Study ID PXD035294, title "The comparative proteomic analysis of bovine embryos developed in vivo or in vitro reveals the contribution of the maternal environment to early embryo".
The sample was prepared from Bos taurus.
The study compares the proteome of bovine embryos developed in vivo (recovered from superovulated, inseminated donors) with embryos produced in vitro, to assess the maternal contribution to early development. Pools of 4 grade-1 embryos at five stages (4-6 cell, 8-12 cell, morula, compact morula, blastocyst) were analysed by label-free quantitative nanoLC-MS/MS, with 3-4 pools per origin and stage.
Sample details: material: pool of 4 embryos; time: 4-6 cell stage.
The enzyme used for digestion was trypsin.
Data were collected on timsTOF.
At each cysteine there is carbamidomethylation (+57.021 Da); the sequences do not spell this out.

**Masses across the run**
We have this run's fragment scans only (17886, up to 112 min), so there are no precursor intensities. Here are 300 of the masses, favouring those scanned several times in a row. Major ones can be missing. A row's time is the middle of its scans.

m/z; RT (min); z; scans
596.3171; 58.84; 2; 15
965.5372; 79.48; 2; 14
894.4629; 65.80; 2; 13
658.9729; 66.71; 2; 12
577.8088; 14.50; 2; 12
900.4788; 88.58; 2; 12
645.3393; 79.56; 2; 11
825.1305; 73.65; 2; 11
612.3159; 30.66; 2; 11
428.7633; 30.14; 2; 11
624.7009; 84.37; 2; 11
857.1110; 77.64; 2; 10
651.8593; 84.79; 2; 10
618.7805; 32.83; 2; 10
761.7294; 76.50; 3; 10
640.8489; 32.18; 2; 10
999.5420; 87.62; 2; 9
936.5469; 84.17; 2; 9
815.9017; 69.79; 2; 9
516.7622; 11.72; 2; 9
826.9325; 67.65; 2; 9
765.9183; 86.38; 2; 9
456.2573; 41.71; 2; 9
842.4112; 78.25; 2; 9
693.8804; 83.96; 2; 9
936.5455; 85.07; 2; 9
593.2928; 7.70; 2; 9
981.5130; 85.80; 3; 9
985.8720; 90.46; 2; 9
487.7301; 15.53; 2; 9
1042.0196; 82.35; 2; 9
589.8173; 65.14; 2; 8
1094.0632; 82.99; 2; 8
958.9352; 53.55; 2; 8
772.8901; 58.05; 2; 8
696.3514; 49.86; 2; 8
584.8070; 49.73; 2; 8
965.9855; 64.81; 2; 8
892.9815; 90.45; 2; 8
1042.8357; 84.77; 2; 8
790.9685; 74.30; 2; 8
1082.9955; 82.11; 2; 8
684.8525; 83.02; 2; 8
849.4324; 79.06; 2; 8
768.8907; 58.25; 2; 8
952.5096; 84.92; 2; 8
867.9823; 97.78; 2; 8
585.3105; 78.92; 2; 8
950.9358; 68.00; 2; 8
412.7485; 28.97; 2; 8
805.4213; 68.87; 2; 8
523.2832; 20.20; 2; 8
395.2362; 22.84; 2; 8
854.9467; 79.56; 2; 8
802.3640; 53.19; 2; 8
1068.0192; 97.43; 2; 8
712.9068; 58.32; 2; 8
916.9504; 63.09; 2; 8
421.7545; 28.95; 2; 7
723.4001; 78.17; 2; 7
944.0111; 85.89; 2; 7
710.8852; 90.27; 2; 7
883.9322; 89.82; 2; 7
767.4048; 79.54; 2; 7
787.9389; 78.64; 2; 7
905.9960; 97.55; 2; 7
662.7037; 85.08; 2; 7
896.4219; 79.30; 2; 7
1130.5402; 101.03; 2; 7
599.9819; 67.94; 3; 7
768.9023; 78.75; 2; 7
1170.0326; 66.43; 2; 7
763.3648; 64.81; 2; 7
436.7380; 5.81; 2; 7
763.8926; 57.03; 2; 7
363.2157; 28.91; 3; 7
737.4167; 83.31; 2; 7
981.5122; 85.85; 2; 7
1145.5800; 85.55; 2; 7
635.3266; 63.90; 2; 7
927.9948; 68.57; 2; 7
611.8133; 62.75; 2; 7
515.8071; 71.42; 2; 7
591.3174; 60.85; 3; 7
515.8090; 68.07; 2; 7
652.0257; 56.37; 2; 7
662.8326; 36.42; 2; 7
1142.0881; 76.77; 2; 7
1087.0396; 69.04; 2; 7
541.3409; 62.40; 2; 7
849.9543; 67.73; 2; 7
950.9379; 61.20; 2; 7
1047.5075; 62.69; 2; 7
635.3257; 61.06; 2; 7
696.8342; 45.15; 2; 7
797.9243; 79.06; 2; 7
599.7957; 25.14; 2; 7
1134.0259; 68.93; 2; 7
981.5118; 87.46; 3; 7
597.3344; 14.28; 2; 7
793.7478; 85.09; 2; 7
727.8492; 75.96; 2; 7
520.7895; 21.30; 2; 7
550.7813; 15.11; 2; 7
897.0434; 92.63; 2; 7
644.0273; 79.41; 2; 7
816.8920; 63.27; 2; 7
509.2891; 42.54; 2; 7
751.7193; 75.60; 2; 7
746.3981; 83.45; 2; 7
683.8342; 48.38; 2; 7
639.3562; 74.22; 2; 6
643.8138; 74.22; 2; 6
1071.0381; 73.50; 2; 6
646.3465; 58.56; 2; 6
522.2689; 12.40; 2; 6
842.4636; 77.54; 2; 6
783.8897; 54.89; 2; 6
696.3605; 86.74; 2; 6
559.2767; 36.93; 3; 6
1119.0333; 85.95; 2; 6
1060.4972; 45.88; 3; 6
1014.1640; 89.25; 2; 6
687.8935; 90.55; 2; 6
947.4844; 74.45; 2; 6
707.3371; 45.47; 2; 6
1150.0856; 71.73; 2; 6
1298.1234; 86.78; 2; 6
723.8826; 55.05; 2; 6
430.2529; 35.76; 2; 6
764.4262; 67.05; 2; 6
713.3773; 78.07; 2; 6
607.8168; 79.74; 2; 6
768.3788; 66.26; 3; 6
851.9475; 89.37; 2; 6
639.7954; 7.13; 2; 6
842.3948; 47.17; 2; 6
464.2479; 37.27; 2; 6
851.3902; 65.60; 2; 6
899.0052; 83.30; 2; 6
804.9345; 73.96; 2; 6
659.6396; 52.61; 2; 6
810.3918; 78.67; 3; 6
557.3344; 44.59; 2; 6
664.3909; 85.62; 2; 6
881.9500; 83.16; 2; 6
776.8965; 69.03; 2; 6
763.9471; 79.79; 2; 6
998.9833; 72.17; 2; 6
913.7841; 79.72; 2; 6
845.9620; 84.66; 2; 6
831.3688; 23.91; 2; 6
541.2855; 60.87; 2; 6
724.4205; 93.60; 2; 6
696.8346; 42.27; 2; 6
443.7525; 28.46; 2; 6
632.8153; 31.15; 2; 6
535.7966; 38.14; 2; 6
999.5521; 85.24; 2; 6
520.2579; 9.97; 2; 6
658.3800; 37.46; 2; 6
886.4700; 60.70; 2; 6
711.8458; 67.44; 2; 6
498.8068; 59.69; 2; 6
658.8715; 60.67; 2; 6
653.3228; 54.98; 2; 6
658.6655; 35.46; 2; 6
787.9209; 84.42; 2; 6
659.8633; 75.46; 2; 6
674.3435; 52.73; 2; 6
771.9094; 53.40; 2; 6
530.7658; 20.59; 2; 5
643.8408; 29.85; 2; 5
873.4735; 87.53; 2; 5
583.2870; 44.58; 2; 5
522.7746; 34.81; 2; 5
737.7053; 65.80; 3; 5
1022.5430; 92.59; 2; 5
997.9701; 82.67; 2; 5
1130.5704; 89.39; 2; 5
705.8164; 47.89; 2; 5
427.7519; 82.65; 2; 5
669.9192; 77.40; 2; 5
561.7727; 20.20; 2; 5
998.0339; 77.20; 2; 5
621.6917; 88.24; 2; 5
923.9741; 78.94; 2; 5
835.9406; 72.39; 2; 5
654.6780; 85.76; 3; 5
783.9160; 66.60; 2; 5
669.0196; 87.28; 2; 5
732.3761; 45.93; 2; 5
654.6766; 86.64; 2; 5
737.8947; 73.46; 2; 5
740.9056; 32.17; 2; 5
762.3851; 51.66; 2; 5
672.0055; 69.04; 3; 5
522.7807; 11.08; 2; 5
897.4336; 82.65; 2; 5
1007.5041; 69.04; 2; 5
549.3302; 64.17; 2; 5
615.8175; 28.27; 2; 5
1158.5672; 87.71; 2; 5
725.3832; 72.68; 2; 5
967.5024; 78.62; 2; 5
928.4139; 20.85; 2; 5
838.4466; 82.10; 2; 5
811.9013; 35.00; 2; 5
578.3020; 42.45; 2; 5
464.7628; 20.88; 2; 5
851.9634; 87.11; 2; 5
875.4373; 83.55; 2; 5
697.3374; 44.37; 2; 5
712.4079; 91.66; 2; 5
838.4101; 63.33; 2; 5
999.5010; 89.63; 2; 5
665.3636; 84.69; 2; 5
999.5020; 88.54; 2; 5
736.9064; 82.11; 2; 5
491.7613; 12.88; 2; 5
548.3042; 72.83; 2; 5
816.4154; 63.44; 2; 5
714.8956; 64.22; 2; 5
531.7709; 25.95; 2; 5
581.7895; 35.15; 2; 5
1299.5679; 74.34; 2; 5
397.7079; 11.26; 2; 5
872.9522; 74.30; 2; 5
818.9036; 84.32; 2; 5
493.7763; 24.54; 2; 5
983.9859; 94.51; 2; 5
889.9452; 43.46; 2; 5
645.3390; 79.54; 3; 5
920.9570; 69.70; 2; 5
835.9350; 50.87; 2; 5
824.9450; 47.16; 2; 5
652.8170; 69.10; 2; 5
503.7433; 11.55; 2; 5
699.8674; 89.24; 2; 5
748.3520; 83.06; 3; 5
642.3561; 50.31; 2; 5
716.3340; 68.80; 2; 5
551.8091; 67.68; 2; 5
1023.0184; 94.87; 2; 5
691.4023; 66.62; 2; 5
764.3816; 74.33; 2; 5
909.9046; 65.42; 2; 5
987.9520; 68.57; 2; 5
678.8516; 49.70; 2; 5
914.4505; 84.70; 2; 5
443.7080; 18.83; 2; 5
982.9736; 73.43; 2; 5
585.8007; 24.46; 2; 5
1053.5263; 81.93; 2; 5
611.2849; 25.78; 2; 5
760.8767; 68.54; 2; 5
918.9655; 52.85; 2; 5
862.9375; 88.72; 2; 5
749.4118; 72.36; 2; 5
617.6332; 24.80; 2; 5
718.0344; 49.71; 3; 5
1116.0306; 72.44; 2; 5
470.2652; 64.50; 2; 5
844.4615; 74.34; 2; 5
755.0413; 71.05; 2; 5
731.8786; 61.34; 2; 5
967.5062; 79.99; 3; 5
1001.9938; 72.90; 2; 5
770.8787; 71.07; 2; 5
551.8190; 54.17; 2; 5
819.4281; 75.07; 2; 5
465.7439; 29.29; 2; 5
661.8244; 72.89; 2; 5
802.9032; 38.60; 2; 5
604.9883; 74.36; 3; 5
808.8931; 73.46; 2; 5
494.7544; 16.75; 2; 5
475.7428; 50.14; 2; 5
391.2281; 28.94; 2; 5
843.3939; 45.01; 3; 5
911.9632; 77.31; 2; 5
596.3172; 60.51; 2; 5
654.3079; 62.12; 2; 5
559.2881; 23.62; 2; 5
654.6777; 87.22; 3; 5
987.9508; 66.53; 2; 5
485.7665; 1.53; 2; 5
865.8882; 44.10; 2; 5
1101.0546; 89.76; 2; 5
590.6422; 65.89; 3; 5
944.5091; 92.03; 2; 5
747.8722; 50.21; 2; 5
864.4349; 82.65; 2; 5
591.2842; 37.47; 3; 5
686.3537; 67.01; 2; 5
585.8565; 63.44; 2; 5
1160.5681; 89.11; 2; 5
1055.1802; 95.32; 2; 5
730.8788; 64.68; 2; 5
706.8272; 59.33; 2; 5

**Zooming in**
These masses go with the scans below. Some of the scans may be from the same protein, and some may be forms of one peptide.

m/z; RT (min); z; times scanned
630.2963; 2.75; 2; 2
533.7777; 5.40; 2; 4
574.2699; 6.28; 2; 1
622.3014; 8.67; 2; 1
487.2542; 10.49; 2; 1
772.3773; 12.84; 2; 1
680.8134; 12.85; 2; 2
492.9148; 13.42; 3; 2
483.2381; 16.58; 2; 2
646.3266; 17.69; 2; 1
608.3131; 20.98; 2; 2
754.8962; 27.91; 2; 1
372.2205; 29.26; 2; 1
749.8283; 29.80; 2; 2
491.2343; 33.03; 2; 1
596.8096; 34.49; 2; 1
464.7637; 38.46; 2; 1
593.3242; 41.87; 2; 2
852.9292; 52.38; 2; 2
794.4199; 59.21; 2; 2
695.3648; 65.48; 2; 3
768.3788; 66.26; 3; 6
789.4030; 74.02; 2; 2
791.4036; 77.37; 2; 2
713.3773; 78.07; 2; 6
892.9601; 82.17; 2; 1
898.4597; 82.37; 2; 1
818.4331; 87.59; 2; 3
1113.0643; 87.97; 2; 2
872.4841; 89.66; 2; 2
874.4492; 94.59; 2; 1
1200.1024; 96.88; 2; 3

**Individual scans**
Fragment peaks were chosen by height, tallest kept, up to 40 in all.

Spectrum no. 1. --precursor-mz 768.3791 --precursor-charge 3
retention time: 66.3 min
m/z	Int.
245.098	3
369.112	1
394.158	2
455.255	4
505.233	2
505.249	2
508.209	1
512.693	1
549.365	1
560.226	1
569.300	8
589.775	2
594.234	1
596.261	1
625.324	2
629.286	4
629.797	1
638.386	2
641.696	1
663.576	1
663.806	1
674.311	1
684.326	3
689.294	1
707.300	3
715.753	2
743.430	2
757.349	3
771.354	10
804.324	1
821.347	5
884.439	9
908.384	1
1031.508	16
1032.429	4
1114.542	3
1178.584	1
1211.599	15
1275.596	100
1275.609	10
Annotated peaks: no ion series assigned
Proposed sequence: unassigned

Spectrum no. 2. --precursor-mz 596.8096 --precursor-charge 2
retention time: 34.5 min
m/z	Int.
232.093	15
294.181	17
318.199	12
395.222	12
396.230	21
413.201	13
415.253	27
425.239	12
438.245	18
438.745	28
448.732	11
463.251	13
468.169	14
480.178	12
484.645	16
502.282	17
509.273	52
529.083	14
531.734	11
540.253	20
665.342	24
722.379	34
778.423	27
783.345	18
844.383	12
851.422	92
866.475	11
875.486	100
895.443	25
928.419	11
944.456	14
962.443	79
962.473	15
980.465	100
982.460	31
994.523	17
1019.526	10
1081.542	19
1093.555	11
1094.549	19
Annotated peaks: y8 = 980.465, y7 = 851.422, y8-H2O = 962.443, y4 = 509.273, y6 = 722.379, y2 = 294.181, y3 = 395.222, y9 = 1093.555
Proposed sequence: VLEENVNTFK - confident, 99%
From: Structural maintenance of chromosomes protein (SMC4, E1BMZ9)

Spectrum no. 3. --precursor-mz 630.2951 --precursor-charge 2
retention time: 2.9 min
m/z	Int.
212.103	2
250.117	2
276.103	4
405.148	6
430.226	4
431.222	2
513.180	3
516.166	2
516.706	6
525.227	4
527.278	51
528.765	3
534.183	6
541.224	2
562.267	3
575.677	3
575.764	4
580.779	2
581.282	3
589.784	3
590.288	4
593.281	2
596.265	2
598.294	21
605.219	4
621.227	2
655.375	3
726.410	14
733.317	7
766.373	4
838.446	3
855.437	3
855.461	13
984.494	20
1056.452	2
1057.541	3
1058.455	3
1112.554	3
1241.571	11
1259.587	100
Annotated peaks: precursor = 1259.587, y5 = 527.278, precursor-CH4SO(2+) = 598.294, y9 = 984.494, y7 = 726.410, y8 = 855.461, b7 = 733.317, b4 = 405.148, b5 = 534.183, b3 = 276.103, y4 = 430.226, b6 = 605.219, b8-CH4SO = 766.373, y6 = 655.375, y11 = 1112.554, b10 = 1056.452, b6-CH4SO = 541.224, b3-CH4SO = 212.103, b5-H2O = 516.166
Proposed sequence: M[+15.9949]GAEEAKPPEGK - confident, 99%
From: Chromogranin-A (CHGA, P05059)

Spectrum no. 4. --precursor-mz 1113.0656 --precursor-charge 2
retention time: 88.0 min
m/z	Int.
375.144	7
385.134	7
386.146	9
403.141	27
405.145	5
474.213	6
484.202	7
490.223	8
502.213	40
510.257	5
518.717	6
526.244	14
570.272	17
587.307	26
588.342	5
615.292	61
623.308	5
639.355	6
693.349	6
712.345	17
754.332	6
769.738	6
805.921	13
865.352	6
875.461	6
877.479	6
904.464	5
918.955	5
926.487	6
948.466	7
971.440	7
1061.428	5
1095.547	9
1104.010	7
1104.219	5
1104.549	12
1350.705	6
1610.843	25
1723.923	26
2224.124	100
Annotated peaks: b6 = 615.292, b5 = 502.213, b4 = 403.141, y15 = 1723.923, y14 = 1610.843, b7 = 712.345, y14(2+) = 805.921, precursor-NH3(2+) = 1104.549, int(NEVF) = 490.223, b5-H2O = 484.202, b4-H2O = 385.134, a5 = 474.213, y6 = 693.349, y12 = 1350.705
Proposed sequence: SDAEVLPYTLQTTIGNEVFK - fairly confident, 90%
From: Tudor domain-containing protein 7 (TDRD7, A6QLE1)

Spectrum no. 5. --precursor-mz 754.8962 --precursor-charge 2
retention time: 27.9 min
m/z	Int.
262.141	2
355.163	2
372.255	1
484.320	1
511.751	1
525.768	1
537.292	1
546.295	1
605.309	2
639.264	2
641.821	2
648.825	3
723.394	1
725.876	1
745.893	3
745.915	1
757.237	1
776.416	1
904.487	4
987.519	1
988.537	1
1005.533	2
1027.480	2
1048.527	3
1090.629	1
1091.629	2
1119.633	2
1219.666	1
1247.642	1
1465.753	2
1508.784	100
Annotated peaks: precursor = 1508.784, b7 = 904.487, precursor-H2O(2+) = 745.893, b8 = 1005.533, y2 = 262.141, y10(2+) = 641.821, y5 = 605.309, b6 = 776.416, b10 = 1247.642, b8-H2O = 987.519, a10 = 1219.666, b4 = 484.320
Proposed sequence: LITREYQTIEDK - fairly confident, 90%
From: Alpha-1-acid glycoprotein (ORM1, Q3SZR3)

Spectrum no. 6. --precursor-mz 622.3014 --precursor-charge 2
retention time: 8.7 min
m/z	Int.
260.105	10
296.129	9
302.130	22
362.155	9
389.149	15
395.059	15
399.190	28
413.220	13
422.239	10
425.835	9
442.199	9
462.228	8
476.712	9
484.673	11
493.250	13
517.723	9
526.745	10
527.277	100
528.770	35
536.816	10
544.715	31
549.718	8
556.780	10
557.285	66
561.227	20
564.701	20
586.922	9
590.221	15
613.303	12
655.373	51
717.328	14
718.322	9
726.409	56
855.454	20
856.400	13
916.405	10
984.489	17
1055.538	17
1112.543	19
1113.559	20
Compared with scan 3, the neutral mass is about 15.99 Da lighter. Shared peaks include that scan's y5, y6, y7, y8, y9 and y11. Moved by the same mass: that scan's b7 to 717.328.
Annotated peaks: y5 = 527.277, y7 = 726.409, y6 = 655.373, y8 = 855.454, y11 = 1112.543, y10 = 1055.538, y9 = 984.489, b4 = 389.149, b7 = 717.328, precursor-H2O(2+) = 613.303, y11(2+) = 556.780, b3 = 260.105
Proposed sequence: MGAEEAKPPEGK - confident, 99%
From: Chromogranin-A (CHGA, P05059)

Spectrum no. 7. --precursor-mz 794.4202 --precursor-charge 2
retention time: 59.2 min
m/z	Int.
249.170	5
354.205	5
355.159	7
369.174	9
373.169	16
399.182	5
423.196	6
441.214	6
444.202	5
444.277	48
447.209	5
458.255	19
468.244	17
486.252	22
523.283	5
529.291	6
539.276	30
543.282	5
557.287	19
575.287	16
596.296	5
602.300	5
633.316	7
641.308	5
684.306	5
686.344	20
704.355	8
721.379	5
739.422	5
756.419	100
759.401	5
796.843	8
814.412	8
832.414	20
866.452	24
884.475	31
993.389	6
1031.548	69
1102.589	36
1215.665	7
Annotated peaks: y7 = 756.419, y9 = 1031.548, y4 = 444.277, y10 = 1102.589, y8 = 884.475, b6-H2O = 539.276, b5 = 486.252, b7-H2O = 686.344, b8 = 832.414, a5 = 458.255, b6 = 557.287, b5-H2O = 468.244, b4 = 373.169, b7 = 704.355, b4-H2O = 355.159, y11 = 1215.665, a6 = 529.291, int(PSQPL) = 523.283, y10-NH3(2+) = 543.282
Proposed sequence: ASVDLAFQPSQPLSK - fairly confident, 90%
From: Tuberin (TSC2, A0A3Q1MMP5)

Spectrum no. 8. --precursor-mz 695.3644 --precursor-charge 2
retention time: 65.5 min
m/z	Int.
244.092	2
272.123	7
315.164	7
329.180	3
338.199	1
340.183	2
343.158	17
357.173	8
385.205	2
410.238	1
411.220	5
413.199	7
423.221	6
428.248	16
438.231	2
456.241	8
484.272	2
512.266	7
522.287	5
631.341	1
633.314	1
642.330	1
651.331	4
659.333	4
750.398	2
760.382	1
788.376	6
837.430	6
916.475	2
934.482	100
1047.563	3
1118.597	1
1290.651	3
Annotated peaks: y8 = 934.482, b4 = 343.158, a5 = 428.248, int(GDAI) = 357.173, b5 = 456.241, a4 = 315.164, int(PSVE) = 413.199, b3 = 272.123, int(PSVEV) = 512.266, y3 = 423.221, y7 = 837.430, y4 = 522.287, y5 = 651.331, int(PSVEVF) = 659.333, y9 = 1047.563, y12 = 1290.651, y8-H2O = 916.475, y6 = 750.398, int(GDA) = 244.092, b5-H2O = 438.231, y5-H2O = 633.314, y10 = 1118.597
Proposed sequence: VGDAIPSVEVFEK - confident, 99%
From: Peroxiredoxin-5, mitochondrial (PRDX5, Q9BGI1)

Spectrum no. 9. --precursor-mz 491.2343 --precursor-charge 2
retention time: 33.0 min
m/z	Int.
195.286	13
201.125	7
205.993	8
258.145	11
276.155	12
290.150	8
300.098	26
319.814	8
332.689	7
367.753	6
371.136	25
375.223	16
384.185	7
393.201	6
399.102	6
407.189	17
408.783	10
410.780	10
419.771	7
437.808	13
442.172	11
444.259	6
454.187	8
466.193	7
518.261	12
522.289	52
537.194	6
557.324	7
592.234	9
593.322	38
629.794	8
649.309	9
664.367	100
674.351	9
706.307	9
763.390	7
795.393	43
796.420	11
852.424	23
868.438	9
Annotated peaks: y6 = 664.367, y4 = 522.289, y7 = 795.393, y5 = 593.322, b3-H2O = 300.098, b4-H2O = 371.136, y8 = 852.424, y3 = 375.223, y2 = 276.155, b5-H2O = 442.172, y2-H2O = 258.145, int(AAF) = 290.150, y6(2+) = 332.689
Proposed sequence: EGMAAFVEK - confident, 99%
From: Enoyl-CoA hydratase, mitochondrial (ECHS1, Q58DM8)

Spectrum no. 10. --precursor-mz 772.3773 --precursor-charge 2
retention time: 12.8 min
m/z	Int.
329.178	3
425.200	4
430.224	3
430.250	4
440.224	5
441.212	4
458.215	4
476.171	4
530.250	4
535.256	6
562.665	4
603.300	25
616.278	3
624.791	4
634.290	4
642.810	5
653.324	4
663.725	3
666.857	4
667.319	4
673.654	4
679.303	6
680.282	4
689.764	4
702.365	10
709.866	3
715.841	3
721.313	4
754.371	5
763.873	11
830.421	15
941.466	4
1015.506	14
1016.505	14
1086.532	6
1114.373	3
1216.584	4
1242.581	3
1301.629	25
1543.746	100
Annotated peaks: precursor = 1543.746, y5 = 603.300, y12 = 1301.629, y7 = 830.421, y9 iso1 = 1016.505, y9 = 1015.506, precursor-NH3(2+) = 763.873, y6 = 702.365, y10 = 1086.532, y10-NH3(2+) = 535.256, y12-NH3(2+) = 642.810, b4 = 458.215, b9 = 941.466, a4 = 430.224, y13(2+) = 715.841
Proposed sequence: LESQAGQQVYHGAR - confident, 99%
From: Tuberin (TSC2, A0A3Q1MMP5)

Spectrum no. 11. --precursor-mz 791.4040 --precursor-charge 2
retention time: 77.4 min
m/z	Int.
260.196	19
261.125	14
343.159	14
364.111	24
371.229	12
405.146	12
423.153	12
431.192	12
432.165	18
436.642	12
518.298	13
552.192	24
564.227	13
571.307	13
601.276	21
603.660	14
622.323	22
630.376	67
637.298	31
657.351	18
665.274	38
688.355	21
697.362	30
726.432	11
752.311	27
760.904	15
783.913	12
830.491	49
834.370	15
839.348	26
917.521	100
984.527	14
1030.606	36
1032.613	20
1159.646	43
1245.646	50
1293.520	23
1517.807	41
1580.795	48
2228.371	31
Annotated peaks: y8 = 917.521, y5 = 630.376, y7 = 830.491, y10 = 1159.646, b6 = 665.274, y9 = 1030.606, y12(2+) = 697.362, b7 = 752.311, b8 = 839.348, b5 = 552.192, int(SM[+15.9949]E) = 364.111, b6-CH4SO = 601.276, y12-H2O(2+) = 688.355, y2 = 260.196, y3-H2O = 371.229, b4 = 423.153, y6-NH3 = 726.432
Proposed sequence: TSSM[+15.9949]EISSILQELK - confident, 99%
From: Centrosomal protein of 170 kDa (CEP170, A0A3Q1MBV9)

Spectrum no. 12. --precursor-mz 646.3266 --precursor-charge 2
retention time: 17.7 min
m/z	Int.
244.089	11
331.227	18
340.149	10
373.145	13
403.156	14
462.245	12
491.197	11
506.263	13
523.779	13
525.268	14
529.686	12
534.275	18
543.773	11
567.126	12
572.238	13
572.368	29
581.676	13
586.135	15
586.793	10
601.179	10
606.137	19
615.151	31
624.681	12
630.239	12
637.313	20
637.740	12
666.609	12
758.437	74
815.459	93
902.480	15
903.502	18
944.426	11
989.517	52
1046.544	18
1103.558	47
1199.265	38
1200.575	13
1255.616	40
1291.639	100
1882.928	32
Annotated peaks: precursor = 1291.639, y9 = 815.459, y8 = 758.437, y11 = 989.517, y13 = 1103.558, y6 = 572.368, precursor-H2O(2+) = 637.313, y3 = 331.227, y12 = 1046.544, y10 = 902.480, y12(2+) = 523.779, y13-NH3(2+) = 543.773, int(GGE) = 244.089, y14-H2O(2+) = 586.793
Proposed sequence: TSGGSSGGEGALLAK - confident, 99%
From: Fatty-acid amide hydrolase 1 (LOC513210, A0AAA9TE34)

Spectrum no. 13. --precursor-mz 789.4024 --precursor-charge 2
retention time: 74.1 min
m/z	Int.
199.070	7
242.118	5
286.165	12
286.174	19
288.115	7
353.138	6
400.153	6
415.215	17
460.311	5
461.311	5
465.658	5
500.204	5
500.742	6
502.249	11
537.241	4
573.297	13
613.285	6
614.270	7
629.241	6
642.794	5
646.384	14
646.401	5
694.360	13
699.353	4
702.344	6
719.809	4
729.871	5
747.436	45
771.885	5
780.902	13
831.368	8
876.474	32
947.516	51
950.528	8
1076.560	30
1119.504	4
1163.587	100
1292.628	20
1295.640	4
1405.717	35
Annotated peaks: y10 = 1163.587, y8 = 947.516, y6 = 747.436, y12 = 1405.717, y7 = 876.474, y9 = 1076.560, y11 = 1292.628, b3 = 286.174, b4 = 415.215, y5 = 646.384, y12-H2O(2+) = 694.360, y10-H2O(2+) = 573.297, b5 = 502.249, b8 = 831.368, int(SEA) = 288.115, b6-H2O = 613.285, y13-H2O(2+) = 729.871, y4 = 460.311
Proposed sequence: TALESEAETWSLLK - confident, 99%
From: Growth/differentiation factor 9 (GDF9, Q9GK68)

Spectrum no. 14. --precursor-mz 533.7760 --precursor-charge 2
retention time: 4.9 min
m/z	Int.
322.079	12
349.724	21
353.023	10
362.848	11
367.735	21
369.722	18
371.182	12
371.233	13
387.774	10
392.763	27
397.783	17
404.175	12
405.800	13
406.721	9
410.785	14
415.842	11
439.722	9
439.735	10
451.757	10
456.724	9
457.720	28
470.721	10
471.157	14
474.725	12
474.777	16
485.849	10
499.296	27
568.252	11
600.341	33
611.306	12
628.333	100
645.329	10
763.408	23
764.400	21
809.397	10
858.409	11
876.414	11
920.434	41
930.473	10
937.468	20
Annotated peaks: b5 = 628.333, b7 = 920.434, a5 = 600.341, b4 = 499.296, b3 = 371.233, b5-NH3 = 611.306, y4 = 568.252, y6 = 809.397
Proposed sequence: TRIQEYEK - confident, 98%
From: ATP synthase peripheral stalk subunit d, mitochondrial (ATP5PD, P13620)

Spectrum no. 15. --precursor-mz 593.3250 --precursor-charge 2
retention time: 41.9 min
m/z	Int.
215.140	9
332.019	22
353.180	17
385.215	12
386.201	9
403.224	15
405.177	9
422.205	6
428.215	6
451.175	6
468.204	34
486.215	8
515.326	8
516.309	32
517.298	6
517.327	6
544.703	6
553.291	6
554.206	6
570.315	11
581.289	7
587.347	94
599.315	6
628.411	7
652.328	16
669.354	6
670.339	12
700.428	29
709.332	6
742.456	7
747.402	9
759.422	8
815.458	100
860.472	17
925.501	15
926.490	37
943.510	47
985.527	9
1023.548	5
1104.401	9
Annotated peaks: y8 = 815.458, y6 = 587.347, y9 = 943.510, y9-NH3 = 926.490, b4-H2O = 468.204, y5 = 516.309, y7 = 700.428, b3-H2O = 353.180, b6-H2O = 652.328, y4 = 403.224, y9-H2O = 925.501, b6 = 670.339, y4-H2O = 385.215, y6-NH3 = 570.315, a2 = 215.140, y4-NH3 = 386.201, b4 = 486.215, b5-H2O = 581.289
Proposed sequence: ELQDLALQGAK - confident, 99%
From: Chromogranin-A (CHGA, P05059)

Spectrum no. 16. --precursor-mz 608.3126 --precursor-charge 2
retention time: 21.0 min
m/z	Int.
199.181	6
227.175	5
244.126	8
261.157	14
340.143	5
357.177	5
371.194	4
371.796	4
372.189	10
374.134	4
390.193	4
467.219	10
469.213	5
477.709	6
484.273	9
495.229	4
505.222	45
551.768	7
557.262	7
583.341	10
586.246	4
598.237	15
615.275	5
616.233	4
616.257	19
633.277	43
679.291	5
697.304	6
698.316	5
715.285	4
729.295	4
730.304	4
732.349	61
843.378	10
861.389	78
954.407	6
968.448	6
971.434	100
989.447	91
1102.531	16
Annotated peaks: y8-H2O = 971.434, y8 = 989.447, y7 = 861.389, y6 = 732.349, y4 = 505.222, y5 = 633.277, y5-NH3 = 616.257, y9 = 1102.531, y2 = 261.157, y3-H2O = 372.189, y7-H2O = 843.378, b5 = 583.341, b4 = 484.273, y2-NH3 = 244.126, y9(2+) = 551.768, a2 = 199.181, int(QEV) = 357.177, b2 = 227.175, y5-H2O = 615.275, y3 = 390.193, y8(2+) = 495.229
Proposed sequence: LLQEVQDENK - confident, 99%
From: Kinectin 1 (KTN1, A0AAA9SFW6)

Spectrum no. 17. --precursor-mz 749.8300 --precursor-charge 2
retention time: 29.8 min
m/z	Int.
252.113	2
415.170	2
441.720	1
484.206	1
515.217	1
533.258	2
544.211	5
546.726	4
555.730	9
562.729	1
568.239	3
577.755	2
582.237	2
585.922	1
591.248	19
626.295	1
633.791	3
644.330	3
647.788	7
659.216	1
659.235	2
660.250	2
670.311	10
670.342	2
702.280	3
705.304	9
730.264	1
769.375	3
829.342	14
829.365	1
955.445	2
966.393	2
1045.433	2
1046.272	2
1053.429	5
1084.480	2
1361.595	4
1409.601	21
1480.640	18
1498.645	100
Annotated peaks: precursor = 1498.645, b14 = 1409.601, b12(2+) = 591.248, b8 = 829.342, y7 = 670.311, b14(2+) = 705.304, b11(2+) = 555.730, b13(2+) = 647.788, b10 = 1053.429, b5 = 544.211, y14 = 1361.595, b11-H2O(2+) = 546.726, a7 = 702.280, y8 = 769.375, y6 = 533.258, y10 = 955.445, b9 = 966.393, b12-H2O(2+) = 582.237, b4 = 415.170, y11 = 1084.480, b6 = 659.235, b7 = 730.264
Proposed sequence: HGGYEDAVHSGALDA - confident, 99%
From: T-complex protein 1 subunit alpha (TCP1, Q32L40)

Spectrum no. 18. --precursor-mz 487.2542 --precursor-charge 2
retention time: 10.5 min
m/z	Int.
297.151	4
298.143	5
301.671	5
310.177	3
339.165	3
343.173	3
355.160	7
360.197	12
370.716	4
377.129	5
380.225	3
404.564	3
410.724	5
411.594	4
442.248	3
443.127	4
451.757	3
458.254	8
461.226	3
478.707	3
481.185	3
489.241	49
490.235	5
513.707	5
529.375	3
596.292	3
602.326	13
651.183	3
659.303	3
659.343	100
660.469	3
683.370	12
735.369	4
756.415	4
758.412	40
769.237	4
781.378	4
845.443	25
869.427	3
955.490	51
Annotated peaks: y7 = 659.343, y5 = 489.241, y8 = 758.412, y9 = 845.443, y6 = 602.326, y4 = 360.197, b4-NH3 = 355.160, b3-NH3 = 298.143, b9-H2O = 781.378, b3-H2O = 297.151, y4-NH3 = 343.173
Proposed sequence: QSVGIEGGAR - confident, 99%
From: Long-chain-fatty-acid--CoA ligase (ACSL5, A0AAA9U1A1)

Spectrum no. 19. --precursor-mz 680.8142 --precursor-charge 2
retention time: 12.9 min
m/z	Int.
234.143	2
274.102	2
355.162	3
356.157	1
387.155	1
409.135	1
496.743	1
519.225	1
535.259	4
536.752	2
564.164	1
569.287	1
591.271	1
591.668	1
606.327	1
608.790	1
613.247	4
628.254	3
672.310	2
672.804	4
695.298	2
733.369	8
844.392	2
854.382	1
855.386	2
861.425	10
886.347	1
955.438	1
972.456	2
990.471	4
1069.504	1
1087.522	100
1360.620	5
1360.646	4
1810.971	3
Annotated peaks: y9 = 1087.522, y7 = 861.425, y6 = 733.369, precursor = 1360.620, y9-H2O(2+) = 535.259, y8 = 990.471, int(PEQEE) = 613.247, b6 = 628.254, int(PEQ) = 355.162, b3 = 274.102, y7-NH3 = 844.392, y8-H2O = 972.456, y2 = 234.143, y9-H2O = 1069.504, y10(2+) = 608.790, b8 = 886.347
Proposed sequence: SGEPEQEEQLSK - confident, 99%
From: Chromogranin-A (CHGA, P05059)

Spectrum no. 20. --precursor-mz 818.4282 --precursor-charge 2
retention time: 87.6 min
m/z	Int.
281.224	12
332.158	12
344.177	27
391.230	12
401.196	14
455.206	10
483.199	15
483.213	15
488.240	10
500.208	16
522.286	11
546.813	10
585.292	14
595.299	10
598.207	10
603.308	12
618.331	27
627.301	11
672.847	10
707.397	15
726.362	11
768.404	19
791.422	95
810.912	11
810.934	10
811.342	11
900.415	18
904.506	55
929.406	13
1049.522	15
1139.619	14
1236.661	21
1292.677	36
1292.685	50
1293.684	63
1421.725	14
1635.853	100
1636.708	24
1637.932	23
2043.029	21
Annotated peaks: precursor = 1635.853, y7 = 791.422, y12 iso1 = 1293.684, y8 = 904.506, y12 = 1292.685, b3 = 344.177, y11(2+) = 618.331, y13 = 1421.725, b6 = 585.292, b4 = 401.196, int(PSF) = 332.158, y3 = 391.230
Proposed sequence: TLEGPSFLSEALFPK - confident, 99%
From: N-acetylated alpha-linked acidic dipeptidase like 2 (NAALADL2, A0AAA9TPQ2)

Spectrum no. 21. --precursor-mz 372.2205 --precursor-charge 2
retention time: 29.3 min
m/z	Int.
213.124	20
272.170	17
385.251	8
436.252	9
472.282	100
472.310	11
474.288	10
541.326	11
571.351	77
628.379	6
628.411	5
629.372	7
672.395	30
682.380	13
Annotated peaks: b5 = 472.282, y5 = 571.351, y6 = 672.395, y2 = 272.170, b4 = 385.251
Proposed sequence: ATVLSPR - confident, 99%
From: Neurexophilin and PC-esterase domain family member 2 (NXPE2, F1MBK4)

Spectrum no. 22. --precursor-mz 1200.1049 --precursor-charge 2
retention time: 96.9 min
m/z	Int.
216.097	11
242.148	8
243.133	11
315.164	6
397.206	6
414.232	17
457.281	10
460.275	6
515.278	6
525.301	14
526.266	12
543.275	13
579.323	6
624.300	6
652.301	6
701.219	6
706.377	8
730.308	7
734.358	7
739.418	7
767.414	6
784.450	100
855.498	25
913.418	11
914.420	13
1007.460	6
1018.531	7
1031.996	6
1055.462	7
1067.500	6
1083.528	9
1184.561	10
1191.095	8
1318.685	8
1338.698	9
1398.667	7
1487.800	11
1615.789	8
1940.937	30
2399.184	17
Annotated peaks: y7 = 784.450, y8 = 855.498, b4 = 414.232, int(PNILS) = 525.301, b5 = 543.275, int(SQ) = 216.097, b9 = 913.418, y2-NH3 = 243.133, b12 = 1184.561, b11 = 1083.528, y2-H2O = 242.148, precursor-H2O(2+) = 1191.095, y4 = 460.275, b3 = 315.164, b4-NH3 = 397.206, a5 = 515.278
Proposed sequence: SLNVEPDGTGLTCSLAPNILSQL - fairly confident, 90%
From: Peroxiredoxin-5, mitochondrial (PRDX5, Q9BGI1)

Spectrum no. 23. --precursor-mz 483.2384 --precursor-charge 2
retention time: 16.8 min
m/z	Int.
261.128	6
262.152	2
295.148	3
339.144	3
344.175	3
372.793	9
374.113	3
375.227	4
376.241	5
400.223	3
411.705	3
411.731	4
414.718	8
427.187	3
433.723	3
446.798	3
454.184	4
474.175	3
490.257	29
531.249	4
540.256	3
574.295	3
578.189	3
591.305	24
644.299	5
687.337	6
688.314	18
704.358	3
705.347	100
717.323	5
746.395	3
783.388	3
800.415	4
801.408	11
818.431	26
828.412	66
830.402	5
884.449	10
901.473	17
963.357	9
Annotated peaks: y6 = 705.347, y4 = 490.257, y7 = 818.431, y5 = 591.305, y6-NH3 = 688.314, y7-NH3 = 801.408, y6-H2O = 687.337, b2 = 261.128, y7-H2O = 800.415, y3 = 375.227, y6-H2O(2+) = 344.175, y2 = 262.152
Proposed sequence: M[+15.9949]LNTDLSR - confident, 99%
From: Large ribosomal subunit protein uL4 (RPL4, Q58DW0)

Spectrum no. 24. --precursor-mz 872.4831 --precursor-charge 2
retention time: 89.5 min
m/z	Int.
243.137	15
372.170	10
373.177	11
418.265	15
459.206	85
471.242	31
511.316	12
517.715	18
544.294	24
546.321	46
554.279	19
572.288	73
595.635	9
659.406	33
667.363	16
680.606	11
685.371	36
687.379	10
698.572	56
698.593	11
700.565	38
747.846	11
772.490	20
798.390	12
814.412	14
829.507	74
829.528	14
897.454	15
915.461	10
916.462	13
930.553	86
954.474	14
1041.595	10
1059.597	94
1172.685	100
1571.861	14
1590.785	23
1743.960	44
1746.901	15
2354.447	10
Annotated peaks: y11 = 1172.685, y10 = 1059.597, y9 = 930.553, b4 = 459.206, y8 = 829.507, b5 = 572.288, y5 = 546.321, precursor = 1743.960, b6 = 685.371, y6 = 659.406, int(VEEL) = 471.242, a5 = 544.294, y7 = 772.490, b5-H2O = 554.279, b6-H2O = 667.363, y4 = 418.265, b8-H2O = 897.454, b7 = 814.412, b9-H2O = 954.474, b8 = 915.461, y10-H2O = 1041.595
Proposed sequence: TVEELLETGLIQVATK - confident, 99%
From: Kinectin 1 (KTN1, A0AAA9SFW6)

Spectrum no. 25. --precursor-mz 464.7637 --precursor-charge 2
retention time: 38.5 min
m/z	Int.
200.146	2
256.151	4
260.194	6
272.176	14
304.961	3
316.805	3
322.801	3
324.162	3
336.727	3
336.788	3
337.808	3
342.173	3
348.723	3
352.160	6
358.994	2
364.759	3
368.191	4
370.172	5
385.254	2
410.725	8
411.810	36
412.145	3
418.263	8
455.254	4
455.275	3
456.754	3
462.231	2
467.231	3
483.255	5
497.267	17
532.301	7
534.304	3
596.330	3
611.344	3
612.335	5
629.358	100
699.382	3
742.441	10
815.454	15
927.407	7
Annotated peaks: y6 = 629.358, a2 = 272.176, y7 = 742.441, y4 = 418.263, y5 = 532.301, y2 = 260.194, int(PNGT) = 370.172, y6-NH3 = 612.335, int(PNGTL) = 483.255, y6-H2O = 611.344
Proposed sequence: WLPNGTLK - confident, 99%
From: Long-chain-fatty-acid--CoA ligase (ACSL5, A0AAA9U1A1)

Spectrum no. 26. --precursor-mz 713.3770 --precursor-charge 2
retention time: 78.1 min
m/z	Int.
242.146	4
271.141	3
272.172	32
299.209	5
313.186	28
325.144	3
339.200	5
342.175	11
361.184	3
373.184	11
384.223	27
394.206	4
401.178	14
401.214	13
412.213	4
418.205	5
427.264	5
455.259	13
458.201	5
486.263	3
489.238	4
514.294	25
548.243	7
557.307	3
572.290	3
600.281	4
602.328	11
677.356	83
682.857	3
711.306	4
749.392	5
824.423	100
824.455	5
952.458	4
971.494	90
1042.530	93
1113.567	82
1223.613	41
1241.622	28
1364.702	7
Annotated peaks: y6 = 824.423, y8 = 1042.530, y7 = 971.494, y5 = 677.356, y9 = 1113.567, y10-H2O = 1223.613, y2 = 272.172, b3 = 313.186, y10 = 1241.622, b4 = 384.223, y4 = 514.294, b5 = 455.259, y3 = 401.214, b6 = 602.328, int(QAAF) = 418.205, b7 = 749.392, a5 = 427.264, int(IQ) = 242.146, int(QAA) = 271.141
Proposed sequence: AIQAAFFYLEPR - confident, 99%
From: Alpha-1-acid glycoprotein (ORM1, Q3SZR3)

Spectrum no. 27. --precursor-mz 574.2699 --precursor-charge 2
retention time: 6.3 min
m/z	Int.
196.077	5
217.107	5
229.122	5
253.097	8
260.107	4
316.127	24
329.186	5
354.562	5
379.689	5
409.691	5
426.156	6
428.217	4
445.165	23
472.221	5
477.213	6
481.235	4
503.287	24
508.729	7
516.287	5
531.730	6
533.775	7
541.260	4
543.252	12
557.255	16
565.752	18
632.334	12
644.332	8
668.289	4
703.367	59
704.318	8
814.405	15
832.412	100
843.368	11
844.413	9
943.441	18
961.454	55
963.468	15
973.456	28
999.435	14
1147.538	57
Annotated peaks: y7 = 832.412, y6 = 703.367, precursor = 1147.538, y8 = 961.454, y4 = 503.287, b2 = 316.127, b3 = 445.165, y8-H2O = 943.441, precursor-NH3(2+) = 565.752, y7-H2O = 814.405, y5 = 632.334, y8-H2O(2+) = 472.221, y8(2+) = 481.235
Proposed sequence: WEEAEAREK - confident, 99%
From: Chromogranin-A (CHGA, P05059)

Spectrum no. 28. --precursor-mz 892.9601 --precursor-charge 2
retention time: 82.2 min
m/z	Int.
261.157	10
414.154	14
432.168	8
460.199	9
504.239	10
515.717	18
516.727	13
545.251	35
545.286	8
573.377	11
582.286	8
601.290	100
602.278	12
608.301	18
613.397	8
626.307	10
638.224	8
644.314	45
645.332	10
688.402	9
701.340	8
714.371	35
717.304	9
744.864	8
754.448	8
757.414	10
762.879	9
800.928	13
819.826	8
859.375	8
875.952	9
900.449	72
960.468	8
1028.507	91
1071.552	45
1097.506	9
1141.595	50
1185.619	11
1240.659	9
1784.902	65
Annotated peaks: y5 = 601.290, y8 = 1028.507, y7 = 900.449, precursor = 1784.902, y9 = 1141.595, b7 = 644.314, b10 = 1071.552, y6 = 714.371, b6 = 545.251, b8 = 757.414, y4 = 504.239, b7-H2O = 626.307, y10 = 1240.659
Proposed sequence: AISSDAVLQWLPEEAR - fairly confident, 90%
From: LLGL scribble cell polarity complex component 2 (LLGL2, A0AAA9SWS7)

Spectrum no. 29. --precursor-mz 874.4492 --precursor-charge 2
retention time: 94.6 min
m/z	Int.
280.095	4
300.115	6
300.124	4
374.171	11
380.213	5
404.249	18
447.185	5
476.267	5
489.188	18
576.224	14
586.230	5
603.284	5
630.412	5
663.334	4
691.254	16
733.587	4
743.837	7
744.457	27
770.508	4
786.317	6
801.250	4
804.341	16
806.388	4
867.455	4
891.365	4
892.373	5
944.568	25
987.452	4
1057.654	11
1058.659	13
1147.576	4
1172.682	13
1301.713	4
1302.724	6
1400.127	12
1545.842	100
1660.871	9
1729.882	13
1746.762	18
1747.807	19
Annotated peaks: y14 = 1545.842, y7 = 744.457, y9 = 944.568, y4 = 404.249, b7 = 804.341, b6 = 691.254, b5 = 576.224, y10 iso1 = 1058.659, y11 = 1172.682, y10 = 1057.654, int(PFE) = 374.171, y15 = 1660.871, b3 = 300.115, y12 iso1 = 1302.724, b7-H2O = 786.317, b4 = 447.185, y6 = 630.412, y12 = 1301.713, b8 = 891.365
Proposed sequence: SDPFEDLSLNLLAVSK - confident, 99%
From: Synaptojanin-1 (SYNJ1, A0A3Q1MIH5)

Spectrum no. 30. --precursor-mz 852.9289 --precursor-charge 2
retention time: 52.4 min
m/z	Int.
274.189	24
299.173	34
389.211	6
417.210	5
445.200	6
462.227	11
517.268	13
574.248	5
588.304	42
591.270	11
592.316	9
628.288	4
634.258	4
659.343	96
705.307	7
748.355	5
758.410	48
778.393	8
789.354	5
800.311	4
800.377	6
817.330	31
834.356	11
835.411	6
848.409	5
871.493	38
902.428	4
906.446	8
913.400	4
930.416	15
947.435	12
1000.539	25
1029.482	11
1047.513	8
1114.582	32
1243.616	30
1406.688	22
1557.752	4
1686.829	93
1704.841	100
Annotated peaks: precursor = 1704.841, y6 = 659.343, y7 = 758.410, y5 = 588.304, y8 = 871.493, b3 = 299.173, y10 = 1114.582, b7-NH3 = 817.330, y11 = 1243.616, y9 = 1000.539, y2 = 274.189, y12 = 1406.688, b8-NH3 = 930.416, y4 = 517.268, b8 = 947.435, b4 = 462.227, b7 = 834.356, b9-NH3 = 1029.482, b5 = 591.270, b6 = 705.307, y3 = 389.211, b4-NH3 = 445.200, b5-NH3 = 574.248
Proposed sequence: QAVYENELVAAQDVR - leaning, 75%; another sequence or form - doubtful, 25%

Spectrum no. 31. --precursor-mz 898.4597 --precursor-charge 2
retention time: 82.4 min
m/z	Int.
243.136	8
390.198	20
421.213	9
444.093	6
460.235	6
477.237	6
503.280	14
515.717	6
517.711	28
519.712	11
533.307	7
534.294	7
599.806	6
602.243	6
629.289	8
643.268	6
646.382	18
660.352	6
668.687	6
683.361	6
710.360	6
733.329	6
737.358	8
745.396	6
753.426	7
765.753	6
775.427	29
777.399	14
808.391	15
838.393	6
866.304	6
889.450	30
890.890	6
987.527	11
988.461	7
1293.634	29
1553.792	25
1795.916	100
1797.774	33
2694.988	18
Annotated peaks: precursor = 1795.916, precursor-H2O(2+) = 889.450, y7 = 775.427, y12 = 1293.634, y14 = 1553.792, b3 = 390.198, y6 = 646.382, b7 = 808.391, y14(2+) = 777.399, b4 = 503.280, b2 = 243.136, b6 = 737.358, y5 = 533.307, y14-CH4SO(2+) = 745.396
Proposed sequence: LEFLSM[+15.9949]ANVELSSLAR - confident, 99%
From: Acidic leucine-rich nuclear phosphoprotein 32 family member (ANP32E, Q0VCH0)

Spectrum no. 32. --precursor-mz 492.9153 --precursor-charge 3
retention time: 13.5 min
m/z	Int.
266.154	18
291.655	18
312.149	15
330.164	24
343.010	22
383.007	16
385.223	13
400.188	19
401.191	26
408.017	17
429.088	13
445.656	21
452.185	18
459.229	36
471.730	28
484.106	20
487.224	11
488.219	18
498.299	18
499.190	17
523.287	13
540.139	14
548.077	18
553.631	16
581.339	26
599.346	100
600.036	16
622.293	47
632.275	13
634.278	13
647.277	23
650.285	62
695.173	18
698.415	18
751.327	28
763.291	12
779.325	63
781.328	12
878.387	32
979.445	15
Annotated peaks: y5 = 599.346, b6 = 779.325, b5 = 650.285, a5 = 622.293, a4 = 459.229, b7 = 878.387, a6 = 751.327, y5-H2O = 581.339, int(EVT) = 330.164, b3 = 400.188, y4 = 498.299, y6 = 698.415, b8 = 979.445, b5-H2O = 632.275, y3 = 385.223, b4 = 487.224
Proposed sequence: NRESYEVTLTHK - confident, 99%
From: OCIA domain-containing protein 1 (Ociad1, Q5E948)

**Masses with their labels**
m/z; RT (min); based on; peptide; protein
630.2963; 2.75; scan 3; M[+15.9949]GAEEAKPPEGK; CHGA
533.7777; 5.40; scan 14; TRIQEYEK; ATP5PD
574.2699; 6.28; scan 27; WEEAEAREK; CHGA
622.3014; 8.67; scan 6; MGAEEAKPPEGK; CHGA
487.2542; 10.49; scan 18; QSVGIEGGAR; ACSL5
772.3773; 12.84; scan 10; LESQAGQQVYHGAR; TSC2
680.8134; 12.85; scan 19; SGEPEQEEQLSK; CHGA
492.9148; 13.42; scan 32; NRESYEVTLTHK; Ociad1
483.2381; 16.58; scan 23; M[+15.9949]LNTDLSR; RPL4
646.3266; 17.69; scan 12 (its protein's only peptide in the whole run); TSGGSSGGEGALLAK; Fatty-acid amide hydrolase 1 (A0AAA9TE34) (rests on one peptide)
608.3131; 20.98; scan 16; LLQEVQDENK; KTN1
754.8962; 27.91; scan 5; LITREYQTIEDK; ORM1
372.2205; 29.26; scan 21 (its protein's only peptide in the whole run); ATVLSPR; NXPE2 (rests on one peptide)
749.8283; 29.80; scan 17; HGGYEDAVHSGALDA; TCP1
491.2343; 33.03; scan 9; EGMAAFVEK; ECHS1
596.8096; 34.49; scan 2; VLEENVNTFK; SMC4
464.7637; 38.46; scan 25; WLPNGTLK; ACSL5
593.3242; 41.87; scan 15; ELQDLALQGAK; CHGA
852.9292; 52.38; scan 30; QAVYENELVAAQDVR (uncertain); -
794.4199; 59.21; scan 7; ASVDLAFQPSQPLSK; TSC2
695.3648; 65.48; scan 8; VGDAIPSVEVFEK; PRDX5
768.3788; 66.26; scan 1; unlabelled; -
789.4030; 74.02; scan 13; TALESEAETWSLLK; GDF9
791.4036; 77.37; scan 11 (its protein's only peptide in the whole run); TSSM[+15.9949]EISSILQELK; CEP170 (rests on one peptide)
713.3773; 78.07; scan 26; AIQAAFFYLEPR; ORM1
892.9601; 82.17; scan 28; AISSDAVLQWLPEEAR; LLGL2
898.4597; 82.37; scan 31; LEFLSM[+15.9949]ANVELSSLAR; ANP32E
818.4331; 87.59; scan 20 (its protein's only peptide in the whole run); TLEGPSFLSEALFPK; NAALADL2 (rests on one peptide)
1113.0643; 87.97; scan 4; SDAEVLPYTLQTTIGNEVFK; TDRD7
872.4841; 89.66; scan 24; TVEELLETGLIQVATK; KTN1
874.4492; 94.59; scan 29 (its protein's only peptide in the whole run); SDPFEDLSLNLLAVSK; SYNJ1 (rests on one peptide)
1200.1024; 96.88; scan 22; SLNVEPDGTGLTCSLAPNILSQL; PRDX5

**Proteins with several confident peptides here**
- Scans 3, 6, 15, 19 and 27: 4 peptides of Chromogranin-A (CHGA, P05059). These scans cover residues 78-88, 231-239, 278-289 and 315-326 of its 449 residues.
- Scans 5 and 26: 2 peptides of Alpha-1-acid glycoprotein (ORM1, Q3SZR3). These scans cover residues 62-73 and 79-90 of its 202 residues.
- Scans 7 and 10: 2 peptides of Tuberin (TSC2, A0A3Q1MMP5). These scans cover residues 1069-1082 and 1367-1381 of its 1808 residues.
- Scans 8 and 22: 2 peptides of Peroxiredoxin-5, mitochondrial (PRDX5, Q9BGI1). These scans cover residues 63-75 and 197-219 of its 219 residues.
- Scans 16 and 24: 2 peptides of Kinectin 1 (KTN1, A0AAA9SFW6). These scans cover residues 746-761 and 962-971 of its 1357 residues.
- Scans 18 and 25: 2 peptides of Long-chain-fatty-acid--CoA ligase (ACSL5, A0AAA9U1A1). These scans cover residues 80-89 and 562-569 of its 716 residues.